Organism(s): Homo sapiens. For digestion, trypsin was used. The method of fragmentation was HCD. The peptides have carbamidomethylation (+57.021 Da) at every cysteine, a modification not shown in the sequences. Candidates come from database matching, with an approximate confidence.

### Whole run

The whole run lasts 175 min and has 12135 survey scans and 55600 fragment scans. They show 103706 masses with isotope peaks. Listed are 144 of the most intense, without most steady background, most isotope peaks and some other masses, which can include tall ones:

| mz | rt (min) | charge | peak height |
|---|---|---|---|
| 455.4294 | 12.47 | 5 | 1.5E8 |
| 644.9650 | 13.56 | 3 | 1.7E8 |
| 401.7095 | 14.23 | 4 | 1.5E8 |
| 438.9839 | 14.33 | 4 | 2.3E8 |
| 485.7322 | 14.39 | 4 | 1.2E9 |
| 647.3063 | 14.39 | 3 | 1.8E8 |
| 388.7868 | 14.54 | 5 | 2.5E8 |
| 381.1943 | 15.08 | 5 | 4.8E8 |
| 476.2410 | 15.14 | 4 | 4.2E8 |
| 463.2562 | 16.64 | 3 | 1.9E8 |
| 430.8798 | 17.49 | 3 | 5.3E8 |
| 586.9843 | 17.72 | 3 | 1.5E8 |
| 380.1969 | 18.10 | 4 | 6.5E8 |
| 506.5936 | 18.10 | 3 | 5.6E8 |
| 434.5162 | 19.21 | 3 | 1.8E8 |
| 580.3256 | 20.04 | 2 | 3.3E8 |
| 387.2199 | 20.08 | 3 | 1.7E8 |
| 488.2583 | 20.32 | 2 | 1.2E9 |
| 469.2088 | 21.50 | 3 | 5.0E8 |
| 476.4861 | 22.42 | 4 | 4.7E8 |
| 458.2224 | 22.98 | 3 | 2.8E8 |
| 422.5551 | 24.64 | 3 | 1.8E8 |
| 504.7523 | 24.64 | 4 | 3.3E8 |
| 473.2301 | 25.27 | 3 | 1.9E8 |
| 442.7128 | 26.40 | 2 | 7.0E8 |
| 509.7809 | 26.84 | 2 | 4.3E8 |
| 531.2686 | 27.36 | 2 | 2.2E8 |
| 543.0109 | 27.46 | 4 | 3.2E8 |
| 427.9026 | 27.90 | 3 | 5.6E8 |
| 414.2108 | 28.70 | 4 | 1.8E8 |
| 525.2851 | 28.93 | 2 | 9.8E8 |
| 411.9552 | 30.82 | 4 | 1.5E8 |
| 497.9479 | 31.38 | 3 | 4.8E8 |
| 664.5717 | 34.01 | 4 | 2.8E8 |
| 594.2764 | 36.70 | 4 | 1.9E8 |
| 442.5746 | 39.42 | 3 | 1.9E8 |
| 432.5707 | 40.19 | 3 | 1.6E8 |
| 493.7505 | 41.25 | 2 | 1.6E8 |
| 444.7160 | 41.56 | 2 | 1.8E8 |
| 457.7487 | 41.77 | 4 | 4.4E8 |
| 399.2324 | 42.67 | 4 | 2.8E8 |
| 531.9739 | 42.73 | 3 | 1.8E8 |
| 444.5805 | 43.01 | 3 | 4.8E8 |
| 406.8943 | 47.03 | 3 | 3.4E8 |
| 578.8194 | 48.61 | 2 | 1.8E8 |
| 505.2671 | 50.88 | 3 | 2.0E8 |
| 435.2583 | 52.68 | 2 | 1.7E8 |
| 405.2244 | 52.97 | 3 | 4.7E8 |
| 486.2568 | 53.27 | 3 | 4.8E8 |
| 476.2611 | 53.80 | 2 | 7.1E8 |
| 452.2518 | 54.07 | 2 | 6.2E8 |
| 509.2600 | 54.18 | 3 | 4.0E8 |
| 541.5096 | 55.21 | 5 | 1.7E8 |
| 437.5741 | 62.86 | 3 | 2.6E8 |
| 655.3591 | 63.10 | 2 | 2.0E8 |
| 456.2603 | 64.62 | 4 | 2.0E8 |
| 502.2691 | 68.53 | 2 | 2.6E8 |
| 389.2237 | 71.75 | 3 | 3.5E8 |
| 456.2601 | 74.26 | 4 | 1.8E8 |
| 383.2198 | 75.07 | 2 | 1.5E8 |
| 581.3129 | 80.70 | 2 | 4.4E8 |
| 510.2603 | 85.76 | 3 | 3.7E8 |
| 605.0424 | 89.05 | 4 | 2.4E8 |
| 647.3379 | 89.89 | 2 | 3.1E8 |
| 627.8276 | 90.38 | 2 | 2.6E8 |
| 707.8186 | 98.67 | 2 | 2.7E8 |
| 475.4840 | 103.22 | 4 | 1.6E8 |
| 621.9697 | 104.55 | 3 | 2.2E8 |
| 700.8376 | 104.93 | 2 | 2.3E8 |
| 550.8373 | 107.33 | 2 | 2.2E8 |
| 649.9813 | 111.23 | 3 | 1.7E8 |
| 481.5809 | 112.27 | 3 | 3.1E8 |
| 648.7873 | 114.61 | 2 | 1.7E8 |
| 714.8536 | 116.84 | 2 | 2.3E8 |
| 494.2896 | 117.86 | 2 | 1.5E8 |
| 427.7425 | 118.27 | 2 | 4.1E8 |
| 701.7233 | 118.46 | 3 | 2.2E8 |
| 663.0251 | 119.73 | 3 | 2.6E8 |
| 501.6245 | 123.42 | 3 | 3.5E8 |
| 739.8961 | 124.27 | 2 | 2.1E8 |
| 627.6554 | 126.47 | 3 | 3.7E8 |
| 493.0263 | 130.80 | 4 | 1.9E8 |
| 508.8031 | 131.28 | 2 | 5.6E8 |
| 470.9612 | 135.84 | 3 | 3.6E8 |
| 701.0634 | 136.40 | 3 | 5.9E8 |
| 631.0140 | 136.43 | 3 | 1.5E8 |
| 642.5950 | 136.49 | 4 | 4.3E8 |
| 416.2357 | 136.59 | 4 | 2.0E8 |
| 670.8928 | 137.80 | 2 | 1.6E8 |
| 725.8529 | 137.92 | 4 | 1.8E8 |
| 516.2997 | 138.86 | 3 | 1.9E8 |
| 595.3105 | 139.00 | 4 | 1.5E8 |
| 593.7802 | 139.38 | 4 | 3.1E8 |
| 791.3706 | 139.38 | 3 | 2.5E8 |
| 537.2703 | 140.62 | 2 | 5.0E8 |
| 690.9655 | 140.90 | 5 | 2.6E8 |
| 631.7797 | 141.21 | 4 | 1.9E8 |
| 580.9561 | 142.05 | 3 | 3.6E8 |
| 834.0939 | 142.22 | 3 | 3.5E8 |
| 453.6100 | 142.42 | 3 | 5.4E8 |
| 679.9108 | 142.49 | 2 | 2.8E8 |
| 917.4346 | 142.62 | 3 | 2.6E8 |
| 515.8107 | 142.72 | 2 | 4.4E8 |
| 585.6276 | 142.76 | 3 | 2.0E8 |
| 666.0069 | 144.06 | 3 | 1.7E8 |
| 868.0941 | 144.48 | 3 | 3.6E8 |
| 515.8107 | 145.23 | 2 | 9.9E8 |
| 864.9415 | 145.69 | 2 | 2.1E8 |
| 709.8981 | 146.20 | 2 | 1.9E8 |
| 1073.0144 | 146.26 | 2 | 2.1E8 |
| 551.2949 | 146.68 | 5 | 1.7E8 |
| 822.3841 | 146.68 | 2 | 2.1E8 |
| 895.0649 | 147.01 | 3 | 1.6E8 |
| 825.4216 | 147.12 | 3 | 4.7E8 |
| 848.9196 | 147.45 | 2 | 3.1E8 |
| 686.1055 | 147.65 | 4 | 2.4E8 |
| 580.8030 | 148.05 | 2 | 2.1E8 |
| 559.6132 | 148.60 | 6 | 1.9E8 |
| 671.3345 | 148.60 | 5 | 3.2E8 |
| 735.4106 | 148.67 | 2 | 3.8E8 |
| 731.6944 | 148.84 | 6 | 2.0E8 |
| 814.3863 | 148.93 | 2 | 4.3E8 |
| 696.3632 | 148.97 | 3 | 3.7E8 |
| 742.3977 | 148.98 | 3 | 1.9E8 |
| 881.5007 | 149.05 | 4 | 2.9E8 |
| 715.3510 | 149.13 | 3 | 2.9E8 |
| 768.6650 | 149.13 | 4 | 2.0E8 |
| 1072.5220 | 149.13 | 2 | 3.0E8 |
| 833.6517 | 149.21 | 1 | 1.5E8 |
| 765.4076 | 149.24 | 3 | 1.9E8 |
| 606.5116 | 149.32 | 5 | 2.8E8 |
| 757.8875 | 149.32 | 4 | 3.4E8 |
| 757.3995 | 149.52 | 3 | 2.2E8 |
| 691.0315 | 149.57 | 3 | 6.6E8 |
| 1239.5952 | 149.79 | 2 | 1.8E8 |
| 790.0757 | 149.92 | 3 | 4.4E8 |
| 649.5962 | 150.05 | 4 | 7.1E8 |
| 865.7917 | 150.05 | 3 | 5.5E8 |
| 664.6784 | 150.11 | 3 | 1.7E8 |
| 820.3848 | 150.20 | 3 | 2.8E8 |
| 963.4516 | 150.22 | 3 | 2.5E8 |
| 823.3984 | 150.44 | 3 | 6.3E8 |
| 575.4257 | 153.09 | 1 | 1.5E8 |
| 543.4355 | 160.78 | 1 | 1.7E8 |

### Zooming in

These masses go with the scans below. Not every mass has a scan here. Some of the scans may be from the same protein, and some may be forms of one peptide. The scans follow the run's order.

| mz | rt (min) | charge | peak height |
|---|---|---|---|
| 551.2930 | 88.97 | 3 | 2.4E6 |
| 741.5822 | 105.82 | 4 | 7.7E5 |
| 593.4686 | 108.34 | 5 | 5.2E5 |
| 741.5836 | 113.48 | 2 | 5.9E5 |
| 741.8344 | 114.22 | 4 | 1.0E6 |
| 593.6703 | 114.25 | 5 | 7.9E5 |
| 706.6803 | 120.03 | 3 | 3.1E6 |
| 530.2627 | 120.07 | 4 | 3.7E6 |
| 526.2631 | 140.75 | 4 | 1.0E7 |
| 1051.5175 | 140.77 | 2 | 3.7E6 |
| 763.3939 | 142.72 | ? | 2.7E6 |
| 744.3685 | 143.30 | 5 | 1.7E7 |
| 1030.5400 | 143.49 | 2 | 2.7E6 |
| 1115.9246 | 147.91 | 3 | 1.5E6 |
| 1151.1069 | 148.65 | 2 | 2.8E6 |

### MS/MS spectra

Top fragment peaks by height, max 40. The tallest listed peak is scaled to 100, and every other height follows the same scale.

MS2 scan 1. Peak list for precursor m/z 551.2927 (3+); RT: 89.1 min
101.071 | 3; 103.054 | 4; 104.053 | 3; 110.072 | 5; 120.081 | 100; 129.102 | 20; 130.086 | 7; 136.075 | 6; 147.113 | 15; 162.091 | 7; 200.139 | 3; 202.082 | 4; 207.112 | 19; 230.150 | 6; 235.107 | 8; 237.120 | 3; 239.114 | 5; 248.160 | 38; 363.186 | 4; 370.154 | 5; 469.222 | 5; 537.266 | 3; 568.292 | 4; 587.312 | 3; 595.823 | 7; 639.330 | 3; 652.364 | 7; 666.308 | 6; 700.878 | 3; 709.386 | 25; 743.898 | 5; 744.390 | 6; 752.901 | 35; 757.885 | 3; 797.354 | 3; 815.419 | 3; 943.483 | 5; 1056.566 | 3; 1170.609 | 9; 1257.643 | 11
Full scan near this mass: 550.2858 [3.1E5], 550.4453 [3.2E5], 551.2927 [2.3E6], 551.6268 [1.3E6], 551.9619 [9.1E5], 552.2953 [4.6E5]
Potential peptides:
#1 FSNLQIRETSLDTK	99%
Protein: Glial fibrillary acidic protein (GFAP, P14136)
Peaks accounted for: 147.113 [y1], 248.160 [y2], 363.186 [y3], 595.823 [y10 2+], 652.364 [y11 2+], 709.386 [y12 2+], 752.901 [y13 2+], 235.107 [b2], 129.102 [y1-H2O], 130.086 [y1-NH3], 230.150 [y2-H2O], 587.312 [y10-NH3 2+], 700.878 [y12-NH3 2+], 743.898 [y13-H2O 2+], 207.112 [a2], 202.082 [internal SN], 101.071 [immonium Q], 120.081 [immonium F]

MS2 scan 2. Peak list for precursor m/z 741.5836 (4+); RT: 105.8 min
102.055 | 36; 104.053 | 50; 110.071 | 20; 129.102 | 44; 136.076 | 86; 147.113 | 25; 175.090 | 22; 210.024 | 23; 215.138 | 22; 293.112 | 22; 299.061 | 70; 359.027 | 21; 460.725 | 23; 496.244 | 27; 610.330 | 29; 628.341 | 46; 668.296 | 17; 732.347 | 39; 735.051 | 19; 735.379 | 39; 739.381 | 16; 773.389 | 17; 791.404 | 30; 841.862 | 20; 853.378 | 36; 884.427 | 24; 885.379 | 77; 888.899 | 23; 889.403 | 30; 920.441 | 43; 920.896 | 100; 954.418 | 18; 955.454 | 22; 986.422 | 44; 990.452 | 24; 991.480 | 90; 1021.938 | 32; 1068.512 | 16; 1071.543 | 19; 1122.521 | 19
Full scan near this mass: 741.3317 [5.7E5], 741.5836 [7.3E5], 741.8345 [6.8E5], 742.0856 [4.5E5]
Potential peptides:
#1 EIRTQYEAMASSNM(ox)HEAEEWYRSK picked at isotope +1	85%
Protein: Glial fibrillary acidic protein (GFAP, P14136)
Peaks accounted for: 147.113 [y1], 739.381 [y5], 1068.512 [y8], 841.862 [y13 2+], 885.379 [y14 2+], 920.896 [y15 2+], 986.422 [y16 2+], 1021.938 [y17 2+], 628.341 [b5], 791.404 [b6], 920.441 [b7], 460.725 [b7 2+], 991.480 [b8], 496.244 [b8 2+], 1122.521 [b9], 129.102 [y1-H2O], 853.378 [y14-CH4SO 2+], 888.899 [y15-CH4SO 2+], 954.418 [y16-CH4SO 2+], 610.330 [b5-H2O], 773.389 [b6-H2O], 102.055 [a1], 215.138 [a2], 293.112 [internal YE], 104.053 [immonium M], 110.071 [immonium H], 136.076 [immonium Y], 889.403 [y15-CH4SO 2+ M+1]

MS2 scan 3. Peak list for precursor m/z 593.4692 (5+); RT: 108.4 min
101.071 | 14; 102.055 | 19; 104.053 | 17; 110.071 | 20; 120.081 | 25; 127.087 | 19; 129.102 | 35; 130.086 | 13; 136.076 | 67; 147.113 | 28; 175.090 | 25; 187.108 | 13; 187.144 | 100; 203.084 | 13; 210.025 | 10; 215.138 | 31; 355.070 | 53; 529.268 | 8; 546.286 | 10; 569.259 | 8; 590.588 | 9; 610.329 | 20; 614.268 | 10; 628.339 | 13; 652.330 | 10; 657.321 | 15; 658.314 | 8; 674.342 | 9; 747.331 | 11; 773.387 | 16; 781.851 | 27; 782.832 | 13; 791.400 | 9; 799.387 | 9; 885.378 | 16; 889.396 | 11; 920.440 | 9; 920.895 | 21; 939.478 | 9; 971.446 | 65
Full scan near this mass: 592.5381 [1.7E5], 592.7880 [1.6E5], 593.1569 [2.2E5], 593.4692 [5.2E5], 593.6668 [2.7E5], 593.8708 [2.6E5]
Potential peptides:
#1 EIRTQYEAMASSNM(ox)HEAEEWYRSK picked at isotope +1	80%
#2 EIRTQYEAMASSNMHEAEEW(ox)YRSK picked at isotope +1	10%
Positional isomers that this scan does not fully resolve.
Protein: Glial fibrillary acidic protein (GFAP, P14136)
Peaks accounted for under the best match: 147.113 [y1], 885.378 [y14 2+], 590.588 [y14 3+], 920.895 [y15 2+], 614.268 [y15 3+], 628.339 [b5], 791.400 [b6], 920.440 [b7], 129.102 [y1-H2O], 130.086 [y1-NH3], 610.329 [b5-H2O], 773.387 [b6-H2O], 102.055 [a1], 215.138 [a2], 101.071 [immonium Q], 104.053 [immonium M], 110.071 [immonium H], 136.076 [immonium Y]

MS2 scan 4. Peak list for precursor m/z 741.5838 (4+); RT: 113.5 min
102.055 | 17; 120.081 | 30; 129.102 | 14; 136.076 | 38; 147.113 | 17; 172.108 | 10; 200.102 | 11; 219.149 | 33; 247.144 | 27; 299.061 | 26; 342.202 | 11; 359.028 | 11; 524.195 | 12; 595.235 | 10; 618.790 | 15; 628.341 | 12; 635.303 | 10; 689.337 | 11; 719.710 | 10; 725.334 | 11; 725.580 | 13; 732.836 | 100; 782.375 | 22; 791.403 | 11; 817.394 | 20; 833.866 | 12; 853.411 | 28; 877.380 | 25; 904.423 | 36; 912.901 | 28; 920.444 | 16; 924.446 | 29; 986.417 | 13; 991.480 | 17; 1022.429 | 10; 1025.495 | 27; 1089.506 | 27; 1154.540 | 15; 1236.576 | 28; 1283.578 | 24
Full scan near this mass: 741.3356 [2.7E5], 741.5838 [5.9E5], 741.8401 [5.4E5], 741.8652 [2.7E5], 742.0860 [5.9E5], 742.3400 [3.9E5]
Potential peptides:
#1 EIRTQYEAM(ox)ASSNMHEAEEWYRSK picked at isotope +1	90%
Protein: Glial fibrillary acidic protein (GFAP, P14136)
Peaks accounted for: 147.113 [y1], 833.866 [y13 2+], 877.380 [y14 2+], 912.901 [y15 2+], 986.417 [y16 2+], 628.341 [b5], 791.403 [b6], 920.444 [b7], 991.480 [b8], 129.102 [y1-H2O], 102.055 [a1], 725.334 [p-CH4SO 4+], 136.076 [immonium Y], 725.580 [p-CH4SO 4+ M+1]

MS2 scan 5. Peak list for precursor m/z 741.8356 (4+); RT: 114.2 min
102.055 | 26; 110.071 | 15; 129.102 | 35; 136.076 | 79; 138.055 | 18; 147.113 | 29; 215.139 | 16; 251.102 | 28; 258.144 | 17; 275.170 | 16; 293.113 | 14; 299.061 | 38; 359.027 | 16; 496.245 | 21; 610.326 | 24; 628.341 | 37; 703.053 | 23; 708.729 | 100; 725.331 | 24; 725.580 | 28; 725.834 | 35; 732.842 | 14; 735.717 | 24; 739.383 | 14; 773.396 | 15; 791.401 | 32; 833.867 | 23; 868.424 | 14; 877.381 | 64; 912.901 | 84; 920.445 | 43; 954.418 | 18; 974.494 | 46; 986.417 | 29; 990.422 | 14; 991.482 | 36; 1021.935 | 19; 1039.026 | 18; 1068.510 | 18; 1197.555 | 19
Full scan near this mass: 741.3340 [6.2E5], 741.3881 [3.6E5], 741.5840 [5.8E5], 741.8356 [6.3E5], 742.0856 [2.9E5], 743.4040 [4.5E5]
Potential peptides:
#1 EIRTQYEAM(ox)ASSNMHEAEEWYRSK picked at isotope +2	99%
Protein: Glial fibrillary acidic protein (GFAP, P14136)
Peaks accounted for: 147.113 [y1], 739.383 [y5], 868.424 [y6], 1068.510 [y8], 1197.555 [y9], 833.867 [y13 2+], 877.381 [y14 2+], 912.901 [y15 2+], 986.417 [y16 2+], 1021.935 [y17 2+], 628.341 [b5], 791.401 [b6], 920.445 [b7], 991.482 [b8], 496.245 [b8 2+], 129.102 [y1-H2O], 954.418 [y16-CH4SO 2+], 610.326 [b5-H2O], 773.396 [b6-H2O], 102.055 [a1], 215.139 [a2], 725.331 [p-CH4SO 4+], 293.113 [internal YE], 110.071 [immonium H], 136.076 [immonium Y], 725.580 [p-CH4SO 4+ M+1], 725.834 [p-CH4SO 4+ M+2]

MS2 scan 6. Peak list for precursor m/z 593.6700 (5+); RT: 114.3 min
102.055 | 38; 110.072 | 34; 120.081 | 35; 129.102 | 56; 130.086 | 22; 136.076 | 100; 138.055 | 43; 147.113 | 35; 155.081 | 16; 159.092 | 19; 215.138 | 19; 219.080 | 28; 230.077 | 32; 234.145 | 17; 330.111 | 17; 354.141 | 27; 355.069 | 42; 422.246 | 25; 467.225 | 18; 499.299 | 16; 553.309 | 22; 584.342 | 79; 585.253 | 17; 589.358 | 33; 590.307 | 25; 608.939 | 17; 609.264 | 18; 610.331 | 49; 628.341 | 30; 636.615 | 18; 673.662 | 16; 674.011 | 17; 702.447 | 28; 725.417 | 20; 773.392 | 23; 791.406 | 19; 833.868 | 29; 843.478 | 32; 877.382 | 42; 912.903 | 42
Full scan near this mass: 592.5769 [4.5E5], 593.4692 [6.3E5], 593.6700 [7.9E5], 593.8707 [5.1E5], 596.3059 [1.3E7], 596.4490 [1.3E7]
Potential peptides:
#1 EIRTQYEAM(ox)ASSNMHEAEEWYRSK picked at isotope +2	90%
Protein: Glial fibrillary acidic protein (GFAP, P14136)
Peaks accounted for: 147.113 [y1], 234.145 [y2], 553.309 [y4], 833.868 [y13 2+], 877.382 [y14 2+], 585.253 [y14 3+], 912.903 [y15 2+], 608.939 [y15 3+], 628.341 [b5], 791.406 [b6], 129.102 [y1-H2O], 130.086 [y1-NH3], 610.331 [b5-H2O], 773.392 [b6-H2O], 102.055 [a1], 215.138 [a2], 219.080 [internal AM(ox)], 499.299 [internal IRTQ], 110.072 [immonium H], 136.076 [immonium Y], 159.092 [immonium W]

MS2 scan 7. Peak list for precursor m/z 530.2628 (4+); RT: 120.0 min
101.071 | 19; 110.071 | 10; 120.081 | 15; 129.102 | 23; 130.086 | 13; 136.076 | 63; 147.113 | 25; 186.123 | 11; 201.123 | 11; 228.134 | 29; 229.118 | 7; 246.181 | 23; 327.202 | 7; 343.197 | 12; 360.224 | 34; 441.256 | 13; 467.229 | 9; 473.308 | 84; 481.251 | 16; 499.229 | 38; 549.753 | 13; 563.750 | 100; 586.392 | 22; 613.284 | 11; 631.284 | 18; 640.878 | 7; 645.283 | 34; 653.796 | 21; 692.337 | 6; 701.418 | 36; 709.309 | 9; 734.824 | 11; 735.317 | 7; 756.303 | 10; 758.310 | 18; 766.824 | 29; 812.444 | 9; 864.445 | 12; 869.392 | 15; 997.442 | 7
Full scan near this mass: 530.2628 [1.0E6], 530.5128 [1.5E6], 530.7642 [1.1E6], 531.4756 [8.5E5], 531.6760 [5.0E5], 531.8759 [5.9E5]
Potential peptides:
#1 DEM(ox)ARHLQEYQDLLNVK	99%
Protein: Glial fibrillary acidic protein (GFAP, P14136)
Peaks accounted for: 147.113 [y1], 246.181 [y2], 360.224 [y3], 473.308 [y4], 586.392 [y5], 701.418 [y6], 756.303 [b6], 869.392 [b7], 997.442 [b8], 499.229 [b8 2+], 563.750 [b9 2+], 645.283 [b10 2+], 709.309 [b11 2+], 766.824 [b12 2+], 129.102 [y1-H2O], 130.086 [y1-NH3], 343.197 [y3-NH3], 812.444 [y7-NH3], 758.310 [b12-NH3 2+], 201.123 [internal DL-CO], 228.134 [internal LN], 229.118 [internal DL], 327.202 [internal LNV], 101.071 [immonium Q], 110.071 [immonium H], 136.076 [immonium Y]

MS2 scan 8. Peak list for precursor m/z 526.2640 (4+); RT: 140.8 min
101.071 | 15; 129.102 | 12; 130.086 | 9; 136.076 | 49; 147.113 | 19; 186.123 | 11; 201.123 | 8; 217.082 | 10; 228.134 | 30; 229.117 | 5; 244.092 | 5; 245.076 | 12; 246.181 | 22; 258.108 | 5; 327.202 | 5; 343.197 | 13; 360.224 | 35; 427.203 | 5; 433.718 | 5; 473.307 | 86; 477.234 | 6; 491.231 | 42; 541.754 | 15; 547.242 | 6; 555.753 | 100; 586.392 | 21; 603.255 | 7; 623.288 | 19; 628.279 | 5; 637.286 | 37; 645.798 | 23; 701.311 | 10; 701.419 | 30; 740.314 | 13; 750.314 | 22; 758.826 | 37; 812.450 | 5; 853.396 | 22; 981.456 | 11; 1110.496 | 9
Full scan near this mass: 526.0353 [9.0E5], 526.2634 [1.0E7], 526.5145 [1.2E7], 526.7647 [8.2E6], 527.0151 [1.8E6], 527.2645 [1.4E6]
Against scan 7, this peptide measures about 16.00 Da lighter. Recurring here: scan 7's y1, y2, y3, y4, y5 and y6. Shifted by that mass, divided by the ion's charge: scan 7's b6 to 740.314, b7 to 853.396, b8 to 981.456, b8 2+ to 491.231, b9 2+ to 555.753.
Potential peptides:
#1 DEMARHLQEYQDLLNVK	99%
Protein: Glial fibrillary acidic protein (GFAP, P14136)
Peaks accounted for: 147.113 [y1], 246.181 [y2], 360.224 [y3], 473.307 [y4], 586.392 [y5], 701.419 [y6], 245.076 [b2], 603.255 [b5], 740.314 [b6], 853.396 [b7], 427.203 [b7 2+], 981.456 [b8], 491.231 [b8 2+], 1110.496 [b9], 555.753 [b9 2+], 637.286 [b10 2+], 701.311 [b11 2+], 758.826 [b12 2+], 129.102 [y1-H2O], 130.086 [y1-NH3], 343.197 [y3-NH3], 812.450 [y7-NH3], 547.242 [b9-NH3 2+], 628.279 [b10-H2O 2+], 750.314 [b12-NH3 2+], 217.082 [a2], 201.123 [internal DL-CO], 228.134 [internal LN], 229.117 [internal DL], 244.092 [internal QD], 258.108 [internal QE], 327.202 [internal LNV], 101.071 [immonium Q], 136.076 [immonium Y]

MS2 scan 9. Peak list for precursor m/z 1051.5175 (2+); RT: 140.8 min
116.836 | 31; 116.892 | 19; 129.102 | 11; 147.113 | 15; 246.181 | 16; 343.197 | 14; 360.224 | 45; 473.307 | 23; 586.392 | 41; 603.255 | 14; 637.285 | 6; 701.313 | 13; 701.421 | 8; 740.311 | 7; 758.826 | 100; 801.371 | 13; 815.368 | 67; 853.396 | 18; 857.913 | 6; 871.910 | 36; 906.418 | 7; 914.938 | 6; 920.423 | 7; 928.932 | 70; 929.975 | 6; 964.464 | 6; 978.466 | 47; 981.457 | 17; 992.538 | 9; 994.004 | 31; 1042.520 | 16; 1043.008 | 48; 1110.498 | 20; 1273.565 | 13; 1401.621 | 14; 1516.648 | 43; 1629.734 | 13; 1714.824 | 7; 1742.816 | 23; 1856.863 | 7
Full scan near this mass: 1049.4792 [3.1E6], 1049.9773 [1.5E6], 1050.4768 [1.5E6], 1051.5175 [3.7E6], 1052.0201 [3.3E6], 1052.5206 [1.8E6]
Same neutral mass as scan 8, at another charge and at about the same time. The peaks in common include that scan's b11 2+, b12 2+, y1, y2, y3, y4, y5 and y6.
Potential peptides:
#1 DEMARHLQEYQDLLNVK	99%
Protein: Glial fibrillary acidic protein (GFAP, P14136)
Peaks accounted for: 147.113 [y1], 246.181 [y2], 360.224 [y3], 473.307 [y4], 586.392 [y5], 701.421 [y6], 992.538 [y8], 994.004 [y16 2+], 603.255 [b5], 740.311 [b6], 853.396 [b7], 981.457 [b8], 1110.498 [b9], 1273.565 [b10], 637.285 [b10 2+], 1401.621 [b11], 701.313 [b11 2+], 1516.648 [b12], 758.826 [b12 2+], 1629.734 [b13], 815.368 [b13 2+], 1742.816 [b14], 871.910 [b14 2+], 1856.863 [b15], 928.932 [b15 2+], 978.466 [b16 2+], 129.102 [y1-H2O], 343.197 [y3-NH3], 920.423 [b15-NH3 2+], 1714.824 [a14], 1042.520 [p-H2O 2+], 1043.008 [p-NH3 2+]

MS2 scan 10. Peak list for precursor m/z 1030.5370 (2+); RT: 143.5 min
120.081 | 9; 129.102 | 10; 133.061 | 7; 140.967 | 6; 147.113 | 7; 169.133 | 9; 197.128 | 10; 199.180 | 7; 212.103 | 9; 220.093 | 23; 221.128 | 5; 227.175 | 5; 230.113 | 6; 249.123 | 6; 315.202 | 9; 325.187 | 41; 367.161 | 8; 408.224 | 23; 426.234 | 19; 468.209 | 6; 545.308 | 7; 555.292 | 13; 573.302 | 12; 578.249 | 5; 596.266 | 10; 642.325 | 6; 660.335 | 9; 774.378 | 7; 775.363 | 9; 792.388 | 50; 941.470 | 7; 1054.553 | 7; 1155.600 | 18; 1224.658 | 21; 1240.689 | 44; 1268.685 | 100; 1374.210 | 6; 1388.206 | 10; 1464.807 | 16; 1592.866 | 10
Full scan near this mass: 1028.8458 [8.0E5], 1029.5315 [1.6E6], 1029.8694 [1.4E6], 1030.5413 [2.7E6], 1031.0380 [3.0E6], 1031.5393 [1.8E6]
Potential peptides:
#1 LLEGEENRITIPVQTFSN	99%
Protein: Glial fibrillary acidic protein (GFAP, P14136)
Peaks accounted for: 133.061 [y1], 220.093 [y2], 367.161 [y3], 468.209 [y4], 596.266 [y5], 792.388 [y7], 227.175 [b2], 941.470 [b8], 1054.553 [b9], 1155.600 [b10], 1268.685 [b11], 1464.807 [b13], 1592.866 [b14], 774.378 [y7-H2O], 775.363 [y7-NH3], 199.180 [a2], 1240.689 [a11], 169.133 [internal PV-CO], 197.128 [internal PV], 212.103 [internal QT-H2O], 221.128 [internal TF-CO], 230.113 [internal QT], 249.123 [internal TF], 325.187 [internal PVQ], 426.234 [internal PVQT], 573.302 [internal PVQTF], 660.335 [internal PVQTFS], 120.081 [immonium F]

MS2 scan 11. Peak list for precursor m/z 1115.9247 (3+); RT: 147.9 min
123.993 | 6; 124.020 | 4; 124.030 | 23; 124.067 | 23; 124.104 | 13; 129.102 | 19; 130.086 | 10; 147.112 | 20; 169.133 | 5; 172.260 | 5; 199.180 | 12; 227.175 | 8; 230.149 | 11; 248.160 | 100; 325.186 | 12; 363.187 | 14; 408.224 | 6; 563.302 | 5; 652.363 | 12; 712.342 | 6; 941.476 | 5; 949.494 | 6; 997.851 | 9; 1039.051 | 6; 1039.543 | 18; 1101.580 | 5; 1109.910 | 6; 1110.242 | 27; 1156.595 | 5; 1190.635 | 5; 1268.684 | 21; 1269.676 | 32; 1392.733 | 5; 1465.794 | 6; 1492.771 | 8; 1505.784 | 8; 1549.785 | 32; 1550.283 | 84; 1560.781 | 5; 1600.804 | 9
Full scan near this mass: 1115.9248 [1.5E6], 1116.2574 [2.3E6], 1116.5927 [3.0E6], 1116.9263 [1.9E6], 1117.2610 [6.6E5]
Against scan 10, this peptide measures about 1285.69 Da heavier. The peaks in common include scan 10's b2, b8 and b11. Shifted by that mass: scan 10's y2 to 1505.784 (y13 here).
Potential peptides:
#1 LLEGEENRITIPVQTFSN(deam)LQIRETSLDTK	65%
#2 LLEGEEN(deam)RITIPVQTFSNLQIRETSLDTK	15%
Positional isomers that this scan does not fully resolve.
Protein: Glial fibrillary acidic protein (GFAP, P14136), if the peptide is right
Peaks accounted for under the best match: 147.112 [y1], 248.160 [y2], 363.187 [y3], 563.302 [y5], 949.494 [y8], 1190.635 [y10], 652.363 [y11 2+], 1505.784 [y13], 1039.543 [y18 2+], 227.175 [b2], 941.476 [b8], 1268.684 [b11], 129.102 [y1-H2O], 130.086 [y1-NH3], 230.149 [y2-H2O], 199.180 [a2], 1109.910 [p-H2O 3+], 1110.242 [p-NH3 3+], 325.186 [internal PVQ]

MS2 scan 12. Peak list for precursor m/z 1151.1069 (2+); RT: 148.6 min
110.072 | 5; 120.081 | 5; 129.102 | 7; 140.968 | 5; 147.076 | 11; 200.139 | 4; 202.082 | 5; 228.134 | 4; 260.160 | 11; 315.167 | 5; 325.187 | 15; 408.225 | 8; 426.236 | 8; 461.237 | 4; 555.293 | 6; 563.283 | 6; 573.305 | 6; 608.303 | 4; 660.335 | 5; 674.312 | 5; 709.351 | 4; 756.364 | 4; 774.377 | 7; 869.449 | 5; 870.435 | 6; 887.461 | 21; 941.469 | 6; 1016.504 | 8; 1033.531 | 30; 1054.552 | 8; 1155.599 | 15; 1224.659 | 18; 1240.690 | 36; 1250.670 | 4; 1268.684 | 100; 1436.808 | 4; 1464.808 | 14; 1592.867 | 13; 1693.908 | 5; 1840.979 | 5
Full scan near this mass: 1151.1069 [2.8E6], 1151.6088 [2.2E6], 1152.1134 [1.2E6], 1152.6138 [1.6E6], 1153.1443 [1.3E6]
Relative to scan 10, the neutral mass is about 241.14 Da heavier. Recurring here: scan 10's b8, b9, b10, b11, b13 and b14. Moved by the same mass: scan 10's y2 to 461.237 (y4 here), y3 to 608.303 (y5 here), y4 to 709.351 (y6 here), y7 to 1033.531 (y9 here).
Potential peptides:
#1 LLEGEENRITIPVQTFSNLQ	99%
Protein: Glial fibrillary acidic protein (GFAP, P14136)
Peaks accounted for: 147.076 [y1], 260.160 [y2], 461.237 [y4], 608.303 [y5], 709.351 [y6], 1033.531 [y9], 941.469 [b8], 1054.552 [b9], 1155.599 [b10], 1268.684 [b11], 1464.808 [b13], 1592.867 [b14], 1693.908 [b15], 1840.979 [b16], 1016.504 [y9-NH3], 1250.670 [b11-H2O], 1240.690 [a11], 1436.808 [a13], 200.139 [internal VQ-CO], 202.082 [internal SN], 228.134 [internal VQ], 315.167 [internal SNL], 325.187 [internal PVQ], 426.236 [internal PVQT], 573.305 [internal PVQTF], 660.335 [internal PVQTFS], 120.081 [immonium F]

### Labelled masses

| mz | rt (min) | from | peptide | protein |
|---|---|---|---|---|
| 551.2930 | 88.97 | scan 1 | FSNLQIRETSLDTK | GFAP |
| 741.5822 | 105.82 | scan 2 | EIRTQYEAMASSNM(ox)HEAEEWYRSK picked at isotope +1 | GFAP |
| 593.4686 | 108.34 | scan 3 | EIRTQYEAMASSNM(ox)HEAEEWYRSK picked at isotope +1 (site uncertain) | GFAP |
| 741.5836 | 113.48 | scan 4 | EIRTQYEAM(ox)ASSNMHEAEEWYRSK picked at isotope +1 | GFAP |
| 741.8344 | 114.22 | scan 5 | EIRTQYEAM(ox)ASSNMHEAEEWYRSK picked at isotope +2 | GFAP |
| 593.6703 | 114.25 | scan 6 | EIRTQYEAM(ox)ASSNMHEAEEWYRSK picked at isotope +2 | GFAP |
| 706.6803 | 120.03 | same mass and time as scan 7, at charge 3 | DEM(ox)ARHLQEYQDLLNVK | GFAP |
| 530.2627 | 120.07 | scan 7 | DEM(ox)ARHLQEYQDLLNVK | GFAP |
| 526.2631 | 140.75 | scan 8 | DEMARHLQEYQDLLNVK | GFAP |
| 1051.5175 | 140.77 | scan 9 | DEMARHLQEYQDLLNVK | GFAP |
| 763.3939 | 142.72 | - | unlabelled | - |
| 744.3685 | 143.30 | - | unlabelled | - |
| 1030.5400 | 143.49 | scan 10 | LLEGEENRITIPVQTFSN | GFAP |
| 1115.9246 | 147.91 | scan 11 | LLEGEENRITIPVQTFSN(deam)LQIRETSLDTK (uncertain) | GFAP, if the peptide is right |
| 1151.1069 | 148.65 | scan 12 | LLEGEENRITIPVQTFSNLQ | GFAP |

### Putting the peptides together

- Scans 1, 2, 3, 4, 5, 6, 7, 8, 9, 10 and 12: 5 peptides of Glial fibrillary acidic protein (GFAP, P14136). These scans cover residues 237-260, 340-356 and 369-397 of its 432 residues. Scan 11 may belong here too.